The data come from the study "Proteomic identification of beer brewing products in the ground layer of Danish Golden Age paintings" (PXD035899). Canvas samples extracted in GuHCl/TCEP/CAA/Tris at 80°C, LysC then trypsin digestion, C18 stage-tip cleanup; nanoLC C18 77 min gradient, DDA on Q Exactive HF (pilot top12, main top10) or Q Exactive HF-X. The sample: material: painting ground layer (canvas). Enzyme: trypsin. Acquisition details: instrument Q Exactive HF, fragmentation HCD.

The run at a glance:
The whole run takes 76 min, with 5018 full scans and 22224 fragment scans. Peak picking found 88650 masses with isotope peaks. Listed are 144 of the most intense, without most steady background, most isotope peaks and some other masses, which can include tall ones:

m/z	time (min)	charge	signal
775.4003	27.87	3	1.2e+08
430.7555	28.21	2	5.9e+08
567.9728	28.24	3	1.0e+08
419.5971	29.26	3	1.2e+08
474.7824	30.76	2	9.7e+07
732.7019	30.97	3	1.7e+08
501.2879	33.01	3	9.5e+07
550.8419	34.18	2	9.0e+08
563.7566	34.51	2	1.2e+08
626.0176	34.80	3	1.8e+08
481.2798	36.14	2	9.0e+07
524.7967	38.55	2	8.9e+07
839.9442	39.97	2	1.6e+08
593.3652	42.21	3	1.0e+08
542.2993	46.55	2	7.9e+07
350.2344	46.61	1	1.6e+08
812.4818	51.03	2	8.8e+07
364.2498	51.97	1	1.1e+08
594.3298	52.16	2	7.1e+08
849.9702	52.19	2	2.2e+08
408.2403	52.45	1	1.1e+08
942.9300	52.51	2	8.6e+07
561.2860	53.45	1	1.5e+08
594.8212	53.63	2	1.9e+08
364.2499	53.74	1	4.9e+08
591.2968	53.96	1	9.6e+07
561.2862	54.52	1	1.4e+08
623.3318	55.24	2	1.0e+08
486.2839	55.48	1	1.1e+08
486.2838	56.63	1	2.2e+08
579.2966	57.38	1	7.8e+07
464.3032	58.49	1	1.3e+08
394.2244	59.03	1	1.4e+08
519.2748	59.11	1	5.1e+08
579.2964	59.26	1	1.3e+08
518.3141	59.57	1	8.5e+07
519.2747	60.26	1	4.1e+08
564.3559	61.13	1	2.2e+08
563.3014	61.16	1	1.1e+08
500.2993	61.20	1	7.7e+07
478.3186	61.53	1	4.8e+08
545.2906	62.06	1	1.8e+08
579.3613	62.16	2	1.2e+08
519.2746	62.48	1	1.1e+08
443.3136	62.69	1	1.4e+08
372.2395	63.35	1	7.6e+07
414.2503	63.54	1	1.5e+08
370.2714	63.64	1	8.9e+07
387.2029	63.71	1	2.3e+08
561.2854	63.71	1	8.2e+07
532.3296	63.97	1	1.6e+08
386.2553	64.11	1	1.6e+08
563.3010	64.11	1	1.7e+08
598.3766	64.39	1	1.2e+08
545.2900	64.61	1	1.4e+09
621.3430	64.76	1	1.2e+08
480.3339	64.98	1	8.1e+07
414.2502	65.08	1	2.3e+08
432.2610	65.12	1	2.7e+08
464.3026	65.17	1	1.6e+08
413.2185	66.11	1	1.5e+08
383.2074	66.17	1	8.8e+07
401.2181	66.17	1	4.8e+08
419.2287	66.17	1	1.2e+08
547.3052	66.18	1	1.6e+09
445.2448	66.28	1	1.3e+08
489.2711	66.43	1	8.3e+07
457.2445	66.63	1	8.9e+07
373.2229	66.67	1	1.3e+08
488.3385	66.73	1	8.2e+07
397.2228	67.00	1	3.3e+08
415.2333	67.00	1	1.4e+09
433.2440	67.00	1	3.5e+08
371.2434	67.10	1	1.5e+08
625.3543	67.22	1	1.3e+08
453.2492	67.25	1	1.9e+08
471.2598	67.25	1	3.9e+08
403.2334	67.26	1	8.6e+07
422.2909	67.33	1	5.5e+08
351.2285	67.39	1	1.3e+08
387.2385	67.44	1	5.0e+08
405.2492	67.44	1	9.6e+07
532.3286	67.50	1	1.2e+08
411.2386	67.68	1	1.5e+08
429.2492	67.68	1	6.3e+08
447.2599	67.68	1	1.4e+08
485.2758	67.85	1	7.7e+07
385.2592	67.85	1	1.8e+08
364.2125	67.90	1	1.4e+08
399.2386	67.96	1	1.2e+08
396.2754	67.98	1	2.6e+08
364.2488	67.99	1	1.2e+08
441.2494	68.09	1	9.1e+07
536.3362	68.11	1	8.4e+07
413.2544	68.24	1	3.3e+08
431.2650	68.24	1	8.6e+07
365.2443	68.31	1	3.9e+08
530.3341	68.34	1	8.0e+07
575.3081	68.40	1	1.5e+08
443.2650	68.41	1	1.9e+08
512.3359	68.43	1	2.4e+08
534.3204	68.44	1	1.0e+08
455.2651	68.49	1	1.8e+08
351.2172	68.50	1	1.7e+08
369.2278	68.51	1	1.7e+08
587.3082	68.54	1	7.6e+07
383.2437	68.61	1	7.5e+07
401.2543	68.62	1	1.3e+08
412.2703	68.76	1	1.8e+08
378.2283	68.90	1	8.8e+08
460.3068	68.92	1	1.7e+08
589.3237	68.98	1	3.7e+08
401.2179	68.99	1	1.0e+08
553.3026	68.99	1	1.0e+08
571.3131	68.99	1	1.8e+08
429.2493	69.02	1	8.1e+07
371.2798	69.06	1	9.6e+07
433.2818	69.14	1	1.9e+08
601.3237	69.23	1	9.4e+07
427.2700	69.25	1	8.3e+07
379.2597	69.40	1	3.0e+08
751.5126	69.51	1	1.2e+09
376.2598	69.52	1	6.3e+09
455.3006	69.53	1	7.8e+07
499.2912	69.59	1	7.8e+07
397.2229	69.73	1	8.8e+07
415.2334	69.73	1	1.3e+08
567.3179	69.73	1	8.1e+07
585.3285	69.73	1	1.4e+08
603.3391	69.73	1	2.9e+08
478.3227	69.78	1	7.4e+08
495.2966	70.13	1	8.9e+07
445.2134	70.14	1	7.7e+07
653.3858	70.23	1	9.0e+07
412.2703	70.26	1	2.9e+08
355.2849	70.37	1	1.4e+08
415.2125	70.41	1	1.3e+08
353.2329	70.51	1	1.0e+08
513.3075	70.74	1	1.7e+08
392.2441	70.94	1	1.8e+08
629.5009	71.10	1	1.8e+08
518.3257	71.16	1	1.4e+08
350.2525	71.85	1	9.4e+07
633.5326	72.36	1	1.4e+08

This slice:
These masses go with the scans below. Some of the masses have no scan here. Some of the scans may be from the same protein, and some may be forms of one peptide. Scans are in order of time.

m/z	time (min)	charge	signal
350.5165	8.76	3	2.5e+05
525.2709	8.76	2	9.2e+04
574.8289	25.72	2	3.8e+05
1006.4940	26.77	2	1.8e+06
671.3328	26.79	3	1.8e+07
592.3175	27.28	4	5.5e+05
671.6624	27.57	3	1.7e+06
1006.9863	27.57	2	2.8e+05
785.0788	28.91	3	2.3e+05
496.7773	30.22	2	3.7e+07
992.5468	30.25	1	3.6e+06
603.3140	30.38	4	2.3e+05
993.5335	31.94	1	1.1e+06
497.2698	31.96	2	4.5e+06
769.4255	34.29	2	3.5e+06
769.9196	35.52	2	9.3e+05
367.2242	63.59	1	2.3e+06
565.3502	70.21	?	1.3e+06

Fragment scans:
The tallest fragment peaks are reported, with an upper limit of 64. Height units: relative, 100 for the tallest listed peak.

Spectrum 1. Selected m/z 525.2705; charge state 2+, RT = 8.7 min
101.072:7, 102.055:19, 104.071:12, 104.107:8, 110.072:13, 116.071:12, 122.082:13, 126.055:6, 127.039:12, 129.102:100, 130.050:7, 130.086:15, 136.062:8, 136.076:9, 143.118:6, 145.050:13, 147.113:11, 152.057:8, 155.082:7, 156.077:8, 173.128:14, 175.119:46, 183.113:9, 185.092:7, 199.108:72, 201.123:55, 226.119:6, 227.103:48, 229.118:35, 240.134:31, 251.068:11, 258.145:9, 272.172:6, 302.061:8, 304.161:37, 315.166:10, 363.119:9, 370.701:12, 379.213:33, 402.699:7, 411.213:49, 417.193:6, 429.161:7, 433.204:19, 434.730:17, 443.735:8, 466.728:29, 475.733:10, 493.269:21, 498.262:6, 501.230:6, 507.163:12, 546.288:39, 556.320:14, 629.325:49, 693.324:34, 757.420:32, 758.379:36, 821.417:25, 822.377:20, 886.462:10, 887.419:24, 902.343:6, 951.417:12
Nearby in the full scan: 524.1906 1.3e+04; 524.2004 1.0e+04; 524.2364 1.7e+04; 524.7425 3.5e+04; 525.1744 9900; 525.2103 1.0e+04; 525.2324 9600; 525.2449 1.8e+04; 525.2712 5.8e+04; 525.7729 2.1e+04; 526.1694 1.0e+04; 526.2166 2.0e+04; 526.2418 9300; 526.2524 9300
Match: VQ[Deamidated]KM[Oxidation]LEER [99%]
Fragment matches: {"immonium E": 102.055, "y1": 175.119, "a2": 201.123, "b2": 229.118, "y2": 304.161, "y6-CH4SO^2": 379.213, "y6-NH3^2": 402.699, "y6^2": 411.213, "y3": 433.204, "y7-CH4SO^2": 443.735, "y7-H2O^2": 466.728, "y7^2": 475.733, "prec-CH4SO^2": 493.269, "y4": 546.288, "y5-CH4SO": 629.325, "y5": 693.324, "y6-CH4SO": 757.420, "y6": 821.417, "y7-CH4SO": 886.462}

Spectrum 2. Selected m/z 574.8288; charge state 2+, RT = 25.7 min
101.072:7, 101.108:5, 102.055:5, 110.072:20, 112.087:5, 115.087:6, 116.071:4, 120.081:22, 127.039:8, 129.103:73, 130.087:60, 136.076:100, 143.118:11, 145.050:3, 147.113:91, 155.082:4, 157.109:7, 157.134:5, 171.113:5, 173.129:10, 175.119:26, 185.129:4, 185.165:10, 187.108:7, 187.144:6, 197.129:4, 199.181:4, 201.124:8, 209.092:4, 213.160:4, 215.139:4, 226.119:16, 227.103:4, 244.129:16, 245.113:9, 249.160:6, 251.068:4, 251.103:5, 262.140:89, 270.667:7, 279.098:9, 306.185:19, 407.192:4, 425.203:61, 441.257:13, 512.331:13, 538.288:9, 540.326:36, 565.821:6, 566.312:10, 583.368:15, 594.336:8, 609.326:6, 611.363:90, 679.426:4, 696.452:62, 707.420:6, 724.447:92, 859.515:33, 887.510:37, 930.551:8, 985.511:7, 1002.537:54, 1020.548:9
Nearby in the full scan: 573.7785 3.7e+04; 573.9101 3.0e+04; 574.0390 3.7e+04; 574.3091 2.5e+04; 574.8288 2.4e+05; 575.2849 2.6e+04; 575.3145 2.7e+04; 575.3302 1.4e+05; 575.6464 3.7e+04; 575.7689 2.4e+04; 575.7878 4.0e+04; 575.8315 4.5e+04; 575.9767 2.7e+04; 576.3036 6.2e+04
Match: RGLNVAIYDK [99%]
Fragment matches: {"immonium K": 101.108, "immonium R-NH3": 112.087, "y1-H2O": 129.103, "y1-NH3": 130.087, "immonium Y": 136.076, "int GL-CO": 143.118, "y1": 147.113, "int AI-CO": 157.134, "int GL": 171.113, "int AI": 185.129, "y2-H2O": 244.129, "y2-NH3": 245.113, "int YD-CO": 251.103, "y2": 262.140, "b5^2": 270.667, "int YD": 279.098, "b6^2": 306.185, "y3-H2O": 407.192, "y3": 425.203, "b4": 441.257, "a5": 512.331, "y4": 538.288, "b5": 540.326, "prec-H2O^2": 565.821, "prec-NH3^2": 566.312, "a6": 583.368, "b6-NH3": 594.336, "y5": 609.326, "b6": 611.363, "a7": 696.452, "b7-NH3": 707.420, "b7": 724.447, "a8": 859.515, "b8": 887.510, "b9-NH3": 985.511, "b9": 1002.537}

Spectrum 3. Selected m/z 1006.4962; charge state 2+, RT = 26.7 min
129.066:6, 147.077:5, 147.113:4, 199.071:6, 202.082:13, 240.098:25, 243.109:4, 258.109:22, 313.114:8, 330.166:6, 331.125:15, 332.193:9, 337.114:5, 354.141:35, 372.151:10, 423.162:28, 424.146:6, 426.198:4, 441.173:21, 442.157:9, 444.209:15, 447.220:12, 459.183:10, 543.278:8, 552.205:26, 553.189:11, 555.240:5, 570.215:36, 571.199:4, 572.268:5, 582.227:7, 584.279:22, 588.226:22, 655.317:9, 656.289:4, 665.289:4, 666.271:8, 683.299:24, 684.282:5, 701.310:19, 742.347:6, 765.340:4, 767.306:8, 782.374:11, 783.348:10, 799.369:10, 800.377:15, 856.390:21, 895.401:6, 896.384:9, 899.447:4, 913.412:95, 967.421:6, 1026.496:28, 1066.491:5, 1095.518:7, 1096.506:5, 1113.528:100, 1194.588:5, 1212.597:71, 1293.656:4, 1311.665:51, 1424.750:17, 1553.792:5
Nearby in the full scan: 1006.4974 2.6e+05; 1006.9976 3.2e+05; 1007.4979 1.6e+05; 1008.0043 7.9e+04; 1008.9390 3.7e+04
Match: EQNSEIVVSIGGGSAHDNAK [99%]
Fragment matches: {"y1": 147.113, "int NS": 202.082, "b2-H2O": 240.098, "int QN": 243.109, "b2": 258.109, "int NSE-H2O": 313.114, "int SEI": 330.166, "int NSE": 331.125, "y3": 332.193, "b3-H2O": 354.141, "b3": 372.151, "b4-H2O": 441.173, "b4-NH3": 442.157, "int NSEI": 444.209, "y4": 447.220, "b4": 459.183, "b5-H2O": 570.215, "b5-NH3": 571.199, "y5": 584.279, "b5": 588.226, "y6": 655.317, "b6-H2O": 683.299, "b6-NH3": 684.282, "b6": 701.310, "y7": 742.347, "b7-H2O": 782.374, "b7-NH3": 783.348, "y8": 799.369, "b7": 800.377, "y9": 856.390, "y10-H2O": 895.401, "y10-NH3": 896.384, "b8": 899.447, "y10": 913.412, "y11": 1026.496, "y12-H2O": 1095.518, "y12-NH3": 1096.506, "y12": 1113.528, "y13-H2O": 1194.588, "y13": 1212.597, "y14-H2O": 1293.656, "y14": 1311.665, "y15": 1424.750, "y16": 1553.792}

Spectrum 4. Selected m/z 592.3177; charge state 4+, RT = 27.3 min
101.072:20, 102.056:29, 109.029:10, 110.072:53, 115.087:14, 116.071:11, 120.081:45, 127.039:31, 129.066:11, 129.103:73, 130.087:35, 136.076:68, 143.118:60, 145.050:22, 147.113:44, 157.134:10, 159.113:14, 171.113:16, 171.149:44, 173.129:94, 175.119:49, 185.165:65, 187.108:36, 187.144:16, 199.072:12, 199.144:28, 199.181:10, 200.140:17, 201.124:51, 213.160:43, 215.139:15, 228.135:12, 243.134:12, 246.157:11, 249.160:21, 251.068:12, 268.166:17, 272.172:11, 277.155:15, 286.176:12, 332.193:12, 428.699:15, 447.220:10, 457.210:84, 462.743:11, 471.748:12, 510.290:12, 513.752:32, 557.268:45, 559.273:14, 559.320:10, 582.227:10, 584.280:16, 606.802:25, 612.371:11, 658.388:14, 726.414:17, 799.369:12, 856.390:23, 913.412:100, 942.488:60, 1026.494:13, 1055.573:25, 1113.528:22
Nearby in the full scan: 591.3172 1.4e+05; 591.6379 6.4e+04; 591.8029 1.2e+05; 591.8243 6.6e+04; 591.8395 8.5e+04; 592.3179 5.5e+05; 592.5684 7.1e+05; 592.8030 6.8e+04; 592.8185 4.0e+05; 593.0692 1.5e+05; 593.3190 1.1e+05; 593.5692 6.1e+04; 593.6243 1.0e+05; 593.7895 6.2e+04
Compared with scan 3, this peptide measures about 354.26 Da heavier. Shared peaks include that scan's y3, y4, y5, y8, y9, y10, y11 and y12. Shifted by that mass: that scan's b2 to 612.371 (b5 here), b3 to 726.414 (b6 here), b5 to 942.488 (b8 here), b6 to 1055.573 (b9 here).
Match: VLK[Methyl]EQNSEIVVSIGGGSAHDNAK [80%]; VLKE[Methyl]QNSEIVVSIGGGSAHDNAK [10%]
Fragment matches for the first candidate: {"immonium Q": 101.072, "immonium E": 102.056, "immonium H": 110.072, "y1-H2O": 129.103, "y1-NH3": 130.087, "int IG-CO": 143.118, "y1": 147.113, "int VS-CO": 159.113, "int IG": 171.113, "int VV-CO": 171.149, "a2": 185.165, "int VS": 187.108, "int VV": 199.144, "y2-H2O": 200.140, "y2-NH3": 201.124, "b2": 213.160, "int EI-CO": 215.139, "int IGG": 228.135, "int EI": 243.134, "int VVS-H2O": 268.166, "int VVS": 286.176, "y3": 332.193, "y9^2": 428.699, "y4": 447.220, "y10^2": 457.210, "b8-H2O^2": 462.743, "b8^2": 471.748, "y11^2": 513.752, "y12^2": 557.268, "y5": 584.280, "y13^2": 606.802, "b5": 612.371, "b6": 726.414, "y8": 799.369, "y9": 856.390, "y10": 913.412, "b8": 942.488, "y11": 1026.494, "b9": 1055.573, "y12": 1113.528}

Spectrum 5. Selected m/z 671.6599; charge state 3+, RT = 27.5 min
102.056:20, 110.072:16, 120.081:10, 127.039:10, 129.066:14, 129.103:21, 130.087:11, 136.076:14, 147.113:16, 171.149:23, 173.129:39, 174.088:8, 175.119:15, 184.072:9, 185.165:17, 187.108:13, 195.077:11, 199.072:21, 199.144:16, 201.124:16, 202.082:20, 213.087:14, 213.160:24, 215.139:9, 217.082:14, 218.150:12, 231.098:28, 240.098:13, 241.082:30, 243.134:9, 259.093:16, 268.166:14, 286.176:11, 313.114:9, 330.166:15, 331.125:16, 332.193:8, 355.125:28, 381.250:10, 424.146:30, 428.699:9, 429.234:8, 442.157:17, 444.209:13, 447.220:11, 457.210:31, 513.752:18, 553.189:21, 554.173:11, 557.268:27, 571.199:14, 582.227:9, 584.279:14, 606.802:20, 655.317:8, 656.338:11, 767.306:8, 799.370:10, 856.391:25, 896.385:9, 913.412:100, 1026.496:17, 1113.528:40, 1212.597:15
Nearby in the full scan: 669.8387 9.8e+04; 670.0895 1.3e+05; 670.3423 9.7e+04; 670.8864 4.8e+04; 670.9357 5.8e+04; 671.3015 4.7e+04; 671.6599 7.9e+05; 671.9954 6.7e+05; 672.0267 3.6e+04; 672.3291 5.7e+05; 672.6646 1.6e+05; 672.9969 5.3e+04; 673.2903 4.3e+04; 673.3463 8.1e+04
Against scan 3, this peptide measures about 0.98 Da heavier. Recurring here: scan 3's y5, y6, y8, y9, y10, y11, y12 and y13. Shifted by that mass: scan 3's b2 to 259.093.
Match: EQ[Deamidated]NSEIVVSIGGGSAHDNAK [75%]; EQN[Deamidated]SEIVVSIGGGSAHDNAK [20%]
Fragment matches for the first candidate: {"a1": 102.056, "immonium H": 110.072, "y1-H2O": 129.103, "y1-NH3": 130.087, "y1": 147.113, "int VV-CO": 171.149, "int NS-CO": 174.088, "int NS-H2O": 184.072, "int IV-CO": 185.165, "int VS": 187.108, "int SE-H2O": 199.072, "int VV": 199.144, "y2-NH3": 201.124, "int NS": 202.082, "int IV": 213.160, "int EI-CO": 215.139, "int SE": 217.082, "y2": 218.150, "a2": 231.098, "b2-H2O": 241.082, "int EI": 243.134, "b2": 259.093, "int VVS-H2O": 268.166, "int VVS": 286.176, "int Q[Deamidated]NS-H2O": 313.114, "int SEI": 330.166, "int Q[Deamidated]NS": 331.125, "y3": 332.193, "b3-H2O": 355.125, "y9^2": 428.699, "int SEIV": 429.234, "b4-H2O": 442.157, "int NSEI": 444.209, "y4": 447.220, "y10^2": 457.210, "y11^2": 513.752, "y12^2": 557.268, "b5-H2O": 571.199, "y5": 584.279, "y13^2": 606.802, "y6": 655.317, "y14^2": 656.338, "y8": 799.370, "y9": 856.391, "y10-NH3": 896.385, "y10": 913.412, "y11": 1026.496, "y12": 1113.528, "y13": 1212.597}

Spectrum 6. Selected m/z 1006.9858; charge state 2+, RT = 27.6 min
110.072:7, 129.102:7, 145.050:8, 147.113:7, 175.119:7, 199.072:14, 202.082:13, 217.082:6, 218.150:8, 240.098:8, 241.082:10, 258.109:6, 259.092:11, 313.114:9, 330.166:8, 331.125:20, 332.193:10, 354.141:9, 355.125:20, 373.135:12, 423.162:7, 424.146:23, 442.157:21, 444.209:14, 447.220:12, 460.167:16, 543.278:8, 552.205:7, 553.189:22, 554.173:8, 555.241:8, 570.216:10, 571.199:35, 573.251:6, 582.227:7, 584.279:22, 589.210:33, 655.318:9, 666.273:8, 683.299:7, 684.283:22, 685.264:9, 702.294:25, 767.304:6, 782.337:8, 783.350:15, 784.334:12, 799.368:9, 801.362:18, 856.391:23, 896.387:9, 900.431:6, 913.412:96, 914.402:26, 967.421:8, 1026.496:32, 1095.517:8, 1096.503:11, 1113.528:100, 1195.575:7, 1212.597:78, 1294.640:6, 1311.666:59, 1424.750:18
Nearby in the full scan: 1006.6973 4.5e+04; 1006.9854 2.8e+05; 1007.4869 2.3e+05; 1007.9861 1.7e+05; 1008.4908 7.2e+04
Against scan 3, this peptide measures about 0.98 Da heavier. Recurring here: scan 3's y8, y9, y10, y11, y12, y13, y14 and y15. Moved by the same mass: that scan's b3 to 373.135, b4 to 460.167, b5 to 589.210, b6 to 702.294, b7 to 801.362.
Match: EQN[Deamidated]SEIVVSIGGGSAHDNAK [80%]; EQ[Deamidated]NSEIVVSIGGGSAHDNAK [20%]
Fragment matches for the first candidate: {"immonium H": 110.072, "y1-H2O": 129.102, "y1": 147.113, "int SE-H2O": 199.072, "int GGS": 202.082, "int SE": 217.082, "y2": 218.150, "b2-H2O": 240.098, "b2-NH3": 241.082, "b2": 258.109, "int QN[Deamidated]S-H2O": 313.114, "int SEI": 330.166, "int QN[Deamidated]S": 331.125, "y3": 332.193, "b3-H2O": 355.125, "b3": 373.135, "b4-H2O": 442.157, "y4": 447.220, "b4": 460.167, "b5-H2O": 571.199, "y5": 584.279, "b5": 589.210, "y6": 655.318, "b6-H2O": 684.283, "b6-NH3": 685.264, "b6": 702.294, "y8-NH3": 782.337, "b7-H2O": 783.350, "b7-NH3": 784.334, "y8": 799.368, "b7": 801.362, "y9": 856.391, "y10-NH3": 896.387, "b8": 900.431, "y10": 913.412, "y11": 1026.496, "y12-H2O": 1095.517, "y12-NH3": 1096.503, "y12": 1113.528, "y13-NH3": 1195.575, "y13": 1212.597, "y14-NH3": 1294.640, "y14": 1311.666, "y15": 1424.750}

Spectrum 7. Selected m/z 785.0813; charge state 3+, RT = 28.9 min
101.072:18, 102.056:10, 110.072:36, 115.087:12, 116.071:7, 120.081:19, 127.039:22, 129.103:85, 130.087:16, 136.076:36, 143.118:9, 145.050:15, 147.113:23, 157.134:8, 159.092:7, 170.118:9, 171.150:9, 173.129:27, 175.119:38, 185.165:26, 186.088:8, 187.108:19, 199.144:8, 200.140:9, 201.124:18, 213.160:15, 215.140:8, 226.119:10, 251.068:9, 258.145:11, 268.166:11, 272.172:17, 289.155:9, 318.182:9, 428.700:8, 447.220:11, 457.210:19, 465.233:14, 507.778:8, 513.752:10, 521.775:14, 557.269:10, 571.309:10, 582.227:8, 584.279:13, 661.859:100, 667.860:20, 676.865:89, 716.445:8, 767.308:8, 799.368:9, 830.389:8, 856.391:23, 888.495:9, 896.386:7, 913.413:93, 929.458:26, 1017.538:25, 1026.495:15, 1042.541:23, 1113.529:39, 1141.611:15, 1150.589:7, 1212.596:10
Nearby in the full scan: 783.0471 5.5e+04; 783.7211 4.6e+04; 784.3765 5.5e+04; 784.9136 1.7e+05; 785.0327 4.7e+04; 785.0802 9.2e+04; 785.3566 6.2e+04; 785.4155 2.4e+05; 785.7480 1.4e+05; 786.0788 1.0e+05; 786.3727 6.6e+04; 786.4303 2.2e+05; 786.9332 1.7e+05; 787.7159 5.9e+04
Match: VLKEQN[Deamidated]SEIVVSIGGGSAHDNAK [45%]; VLKEQ[Deamidated]NSEIVVSIGGGSAHDNAK [45%]
Fragment matches for the first candidate: {"immonium Q": 101.072, "immonium E": 102.056, "immonium H": 110.072, "y1-H2O": 129.103, "y1-NH3": 130.087, "y1": 147.113, "a2": 185.165, "y2-H2O": 200.140, "y2-NH3": 201.124, "b2": 213.160, "int SIG": 258.145, "y9^2": 428.700, "y4": 447.220, "y10^2": 457.210, "b8^2": 465.233, "y11^2": 513.752, "b9^2": 521.775, "y12^2": 557.269, "b10^2": 571.309, "y5": 584.279, "y8": 799.368, "y9": 856.391, "y10-NH3": 896.386, "y10": 913.413, "b8": 929.458, "y11": 1026.495, "b9": 1042.541, "y12": 1113.529, "b10": 1141.611, "y13": 1212.596}

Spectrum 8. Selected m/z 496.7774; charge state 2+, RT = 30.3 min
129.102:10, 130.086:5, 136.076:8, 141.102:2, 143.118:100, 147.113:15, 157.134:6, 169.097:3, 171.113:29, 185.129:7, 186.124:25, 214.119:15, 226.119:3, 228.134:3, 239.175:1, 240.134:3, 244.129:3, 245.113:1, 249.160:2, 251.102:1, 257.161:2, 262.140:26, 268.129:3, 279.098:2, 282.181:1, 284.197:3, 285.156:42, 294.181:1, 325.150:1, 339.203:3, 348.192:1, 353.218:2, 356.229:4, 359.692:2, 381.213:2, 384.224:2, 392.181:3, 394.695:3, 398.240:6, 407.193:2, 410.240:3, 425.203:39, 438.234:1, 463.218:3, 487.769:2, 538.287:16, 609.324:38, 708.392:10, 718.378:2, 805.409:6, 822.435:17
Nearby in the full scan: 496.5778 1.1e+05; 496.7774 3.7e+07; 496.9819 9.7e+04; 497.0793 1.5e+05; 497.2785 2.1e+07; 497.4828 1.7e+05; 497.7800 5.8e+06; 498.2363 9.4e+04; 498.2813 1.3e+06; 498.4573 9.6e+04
Relative to scan 2, the neutral mass is about 156.10 Da lighter. Shared peaks include scan 2's y1, y2, y3, y4 and y5. Moved by the same mass: scan 2's b4 to 285.156 (b3 here), b5 to 384.224 (b4 here).
Match: GLNVAIYDK [99%]
Fragment matches: {"y1-H2O": 129.102, "y1-NH3": 130.086, "immonium Y": 136.076, "a2": 143.118, "y1": 147.113, "int AI-CO": 157.134, "b2": 171.113, "int AI": 185.129, "int NV-CO": 186.124, "int NV": 214.119, "int LN": 228.134, "y2-H2O": 244.129, "y2-NH3": 245.113, "int YD-CO": 251.102, "a3": 257.161, "y2": 262.140, "b3-NH3": 268.129, "int YD": 279.098, "int VAI": 284.197, "b3": 285.156, "int AIY": 348.192, "a4": 356.229, "b4": 384.224, "int IYD": 392.181, "int LNVA": 398.240, "y3-H2O": 407.193, "y3": 425.203, "b5-NH3": 438.234, "int AIYD": 463.218, "prec-H2O^2": 487.769, "y4": 538.287, "y5": 609.324, "y6": 708.392, "y7-NH3": 805.409, "y7": 822.435}

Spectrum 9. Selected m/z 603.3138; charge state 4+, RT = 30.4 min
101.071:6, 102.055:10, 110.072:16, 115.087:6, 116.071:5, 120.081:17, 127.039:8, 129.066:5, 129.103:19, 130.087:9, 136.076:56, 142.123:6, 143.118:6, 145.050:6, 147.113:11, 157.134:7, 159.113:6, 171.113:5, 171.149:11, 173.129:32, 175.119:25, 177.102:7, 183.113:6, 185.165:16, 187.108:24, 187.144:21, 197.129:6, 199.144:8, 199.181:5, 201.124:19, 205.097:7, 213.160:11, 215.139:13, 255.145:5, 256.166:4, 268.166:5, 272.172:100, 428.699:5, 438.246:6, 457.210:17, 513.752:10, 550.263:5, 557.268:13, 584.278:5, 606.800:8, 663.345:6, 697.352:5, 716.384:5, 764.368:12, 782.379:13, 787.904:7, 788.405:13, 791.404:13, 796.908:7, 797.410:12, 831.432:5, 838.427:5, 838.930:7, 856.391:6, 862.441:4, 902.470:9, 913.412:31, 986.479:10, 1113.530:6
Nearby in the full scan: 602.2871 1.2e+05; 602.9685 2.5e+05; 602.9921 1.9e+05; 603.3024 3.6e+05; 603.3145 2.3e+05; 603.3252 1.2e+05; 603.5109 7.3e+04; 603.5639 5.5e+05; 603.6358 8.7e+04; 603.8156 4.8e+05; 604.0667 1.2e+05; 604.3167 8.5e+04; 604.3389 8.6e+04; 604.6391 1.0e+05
Match: VLK[Carboxymethyl]EQNSEIVVSIGGGSAHDNAK [35%]
Fragment matches: {"immonium Q": 101.071, "immonium E": 102.055, "immonium H": 110.072, "y1-H2O": 129.103, "y1-NH3": 130.087, "y1": 147.113, "a2": 185.165, "y2-NH3": 201.124, "b2": 213.160, "y9^2": 428.699, "y10^2": 457.210, "y11^2": 513.752, "y12^2": 557.268, "y5": 584.278, "y13^2": 606.800, "y9": 856.391, "y10": 913.412, "b8": 986.479, "y12": 1113.530}

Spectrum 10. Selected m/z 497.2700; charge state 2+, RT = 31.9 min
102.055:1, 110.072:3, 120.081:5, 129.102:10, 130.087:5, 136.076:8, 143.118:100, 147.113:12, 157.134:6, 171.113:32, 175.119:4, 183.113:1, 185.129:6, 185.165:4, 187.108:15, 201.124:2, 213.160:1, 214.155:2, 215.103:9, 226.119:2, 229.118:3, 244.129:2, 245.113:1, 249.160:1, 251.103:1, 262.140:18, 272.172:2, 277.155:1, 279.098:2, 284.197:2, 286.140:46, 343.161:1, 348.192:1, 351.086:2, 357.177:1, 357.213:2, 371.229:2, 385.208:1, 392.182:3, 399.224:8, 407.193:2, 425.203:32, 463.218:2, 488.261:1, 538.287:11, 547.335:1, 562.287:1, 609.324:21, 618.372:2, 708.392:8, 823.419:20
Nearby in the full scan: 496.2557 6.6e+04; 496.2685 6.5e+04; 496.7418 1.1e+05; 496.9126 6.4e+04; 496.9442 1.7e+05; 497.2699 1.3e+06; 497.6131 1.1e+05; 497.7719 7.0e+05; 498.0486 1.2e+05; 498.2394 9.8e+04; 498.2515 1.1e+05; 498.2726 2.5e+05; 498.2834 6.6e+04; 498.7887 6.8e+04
Relative to scan 8, this peptide measures about 0.99 Da heavier. Recurring here: that scan's b2, y1, y2, y3, y4, y5 and y6. Shifted by that mass: scan 8's b3 to 286.140, b4 to 385.208, y7 to 823.419.
Match: GLN[Deamidated]VAIYDK [99%]
Fragment matches: {"y1-H2O": 129.102, "y1-NH3": 130.087, "immonium Y": 136.076, "a2": 143.118, "y1": 147.113, "int AI-CO": 157.134, "b2": 171.113, "int AI": 185.129, "int N[Deamidated]V-CO": 187.108, "int LN[Deamidated]-CO": 201.124, "int N[Deamidated]V": 215.103, "int LN[Deamidated]": 229.118, "y2-H2O": 244.129, "y2-NH3": 245.113, "int IY-CO": 249.160, "int YD-CO": 251.103, "y2": 262.140, "int IY": 277.155, "int YD": 279.098, "int VAI": 284.197, "b3": 286.140, "int AIY": 348.192, "a4": 357.213, "b4": 385.208, "int IYD": 392.182, "int LN[Deamidated]VA": 399.224, "y3-H2O": 407.193, "y3": 425.203, "int AIYD": 463.218, "prec-H2O^2": 488.261, "y4": 538.287, "y5": 609.324, "y6": 708.392, "y7": 823.419}

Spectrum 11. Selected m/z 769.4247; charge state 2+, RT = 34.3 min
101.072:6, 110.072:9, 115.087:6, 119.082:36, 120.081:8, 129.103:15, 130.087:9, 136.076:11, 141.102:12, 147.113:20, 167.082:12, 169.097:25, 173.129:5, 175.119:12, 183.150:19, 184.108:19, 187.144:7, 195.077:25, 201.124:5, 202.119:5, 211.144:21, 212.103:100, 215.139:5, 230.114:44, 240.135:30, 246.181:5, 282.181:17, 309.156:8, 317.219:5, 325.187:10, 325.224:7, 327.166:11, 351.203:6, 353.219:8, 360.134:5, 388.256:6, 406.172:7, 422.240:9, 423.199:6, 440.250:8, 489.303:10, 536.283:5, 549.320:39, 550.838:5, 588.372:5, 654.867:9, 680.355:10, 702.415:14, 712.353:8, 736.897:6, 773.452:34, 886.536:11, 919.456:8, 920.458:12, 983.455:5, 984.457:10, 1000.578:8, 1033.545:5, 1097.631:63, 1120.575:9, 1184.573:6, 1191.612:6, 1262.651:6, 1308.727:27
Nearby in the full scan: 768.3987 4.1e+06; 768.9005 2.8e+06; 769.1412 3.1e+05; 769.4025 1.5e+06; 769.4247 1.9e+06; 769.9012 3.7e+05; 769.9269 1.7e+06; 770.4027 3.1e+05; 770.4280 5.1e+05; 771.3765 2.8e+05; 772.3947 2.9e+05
Match: TQPNPNIANVTAGLK [99%]
Fragment matches: {"immonium Q": 101.072, "y1-H2O": 129.103, "y1-NH3": 130.087, "y1": 147.113, "int VT-CO": 173.129, "int VT": 201.124, "a2": 202.119, "b2-H2O": 212.103, "b2": 230.114, "b3-H2O": 309.156, "y3": 317.219, "int PNI": 325.187, "b3": 327.166, "y4": 388.256, "b4-H2O": 423.199, "y5": 489.303, "int PNPNI": 536.283, "y11^2": 549.320, "y6": 588.372, "y13^2": 654.867, "y7": 702.415, "y8": 773.452, "y9": 886.536, "y10": 1000.578, "y11": 1097.631, "y13": 1308.727}

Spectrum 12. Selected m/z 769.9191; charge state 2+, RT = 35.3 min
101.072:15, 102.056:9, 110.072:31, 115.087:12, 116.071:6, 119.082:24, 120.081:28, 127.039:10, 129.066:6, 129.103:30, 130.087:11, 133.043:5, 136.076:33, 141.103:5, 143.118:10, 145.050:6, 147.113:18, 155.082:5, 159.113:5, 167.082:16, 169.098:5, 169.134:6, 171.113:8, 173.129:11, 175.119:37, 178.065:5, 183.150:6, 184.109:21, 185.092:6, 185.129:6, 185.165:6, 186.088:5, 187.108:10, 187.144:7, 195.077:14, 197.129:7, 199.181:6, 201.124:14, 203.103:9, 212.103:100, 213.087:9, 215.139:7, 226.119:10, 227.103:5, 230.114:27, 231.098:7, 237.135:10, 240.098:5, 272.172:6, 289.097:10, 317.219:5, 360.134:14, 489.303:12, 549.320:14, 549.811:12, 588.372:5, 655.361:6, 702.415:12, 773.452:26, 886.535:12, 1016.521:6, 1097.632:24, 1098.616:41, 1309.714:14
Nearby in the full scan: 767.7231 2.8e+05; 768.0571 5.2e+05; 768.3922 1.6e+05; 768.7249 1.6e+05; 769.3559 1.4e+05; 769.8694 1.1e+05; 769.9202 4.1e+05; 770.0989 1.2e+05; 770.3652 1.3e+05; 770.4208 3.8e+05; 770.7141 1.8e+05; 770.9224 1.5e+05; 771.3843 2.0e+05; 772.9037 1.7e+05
Against scan 11, this peptide measures about 0.99 Da heavier. Recurring here: that scan's b2, y1, y3, y5, y6, y7, y8 and y9. Moved by the same mass, divided by the ion's charge: scan 11's y11 to 1098.616, y11^2 to 549.811, y13 to 1309.714, y13^2 to 655.361.
Match: TQPNPN[Deamidated]IANVTAGLK [75%]; TQPN[Deamidated]PNIANVTAGLK [25%]
Fragment matches for the first candidate: {"immonium Q": 101.072, "y1-H2O": 129.103, "y1-NH3": 130.087, "y1": 147.113, "b2-H2O": 212.103, "b2-NH3": 213.087, "b2": 230.114, "y3": 317.219, "y5": 489.303, "y11^2": 549.811, "y6": 588.372, "y13^2": 655.361, "y7": 702.415, "y8": 773.452, "y9": 886.535, "y11": 1098.616, "y13": 1309.714}

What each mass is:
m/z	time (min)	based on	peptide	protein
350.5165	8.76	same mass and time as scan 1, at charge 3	VQ[Deamidated]KM[Oxidation]LEER	ADH4
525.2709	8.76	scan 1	VQ[Deamidated]KM[Oxidation]LEER	ADH4
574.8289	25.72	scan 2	RGLNVAIYDK	ADH4
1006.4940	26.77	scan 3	EQNSEIVVSIGGGSAHDNAK	ADH4
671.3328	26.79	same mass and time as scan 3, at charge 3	EQNSEIVVSIGGGSAHDNAK	ADH4
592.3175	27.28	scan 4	VLK[Methyl]EQNSEIVVSIGGGSAHDNAK (site uncertain)	ADH4
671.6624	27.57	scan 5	EQ[Deamidated]NSEIVVSIGGGSAHDNAK (site uncertain)	ADH4
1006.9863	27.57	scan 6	EQN[Deamidated]SEIVVSIGGGSAHDNAK (site uncertain)	ADH4
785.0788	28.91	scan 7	VLKEQN[Deamidated]SEIVVSIGGGSAHDNAK (site uncertain)	ADH4
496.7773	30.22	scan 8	GLNVAIYDK	ADH4
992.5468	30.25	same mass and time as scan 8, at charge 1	GLNVAIYDK	ADH4
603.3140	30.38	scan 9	VLK[Carboxymethyl]EQNSEIVVSIGGGSAHDNAK (only a guess)	ADH4, if the peptide is right
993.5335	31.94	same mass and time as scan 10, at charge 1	GLN[Deamidated]VAIYDK	ADH4
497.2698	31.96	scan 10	GLN[Deamidated]VAIYDK	ADH4
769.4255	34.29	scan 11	TQPNPNIANVTAGLK	ADH4
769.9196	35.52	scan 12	TQPNPN[Deamidated]IANVTAGLK (site uncertain)	ADH4
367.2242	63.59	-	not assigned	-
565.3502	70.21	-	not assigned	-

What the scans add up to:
- Scans 1, 2, 3, 4, 5, 6, 7, 8, 10, 11 and 12: 6 peptides of Alcohol dehydrogenase 4 (ADH4, A6ZTT5, Saccharomyces cerevisiae). These scans cover residues 52-106 of its 382 residues. Scan 9 may belong here too.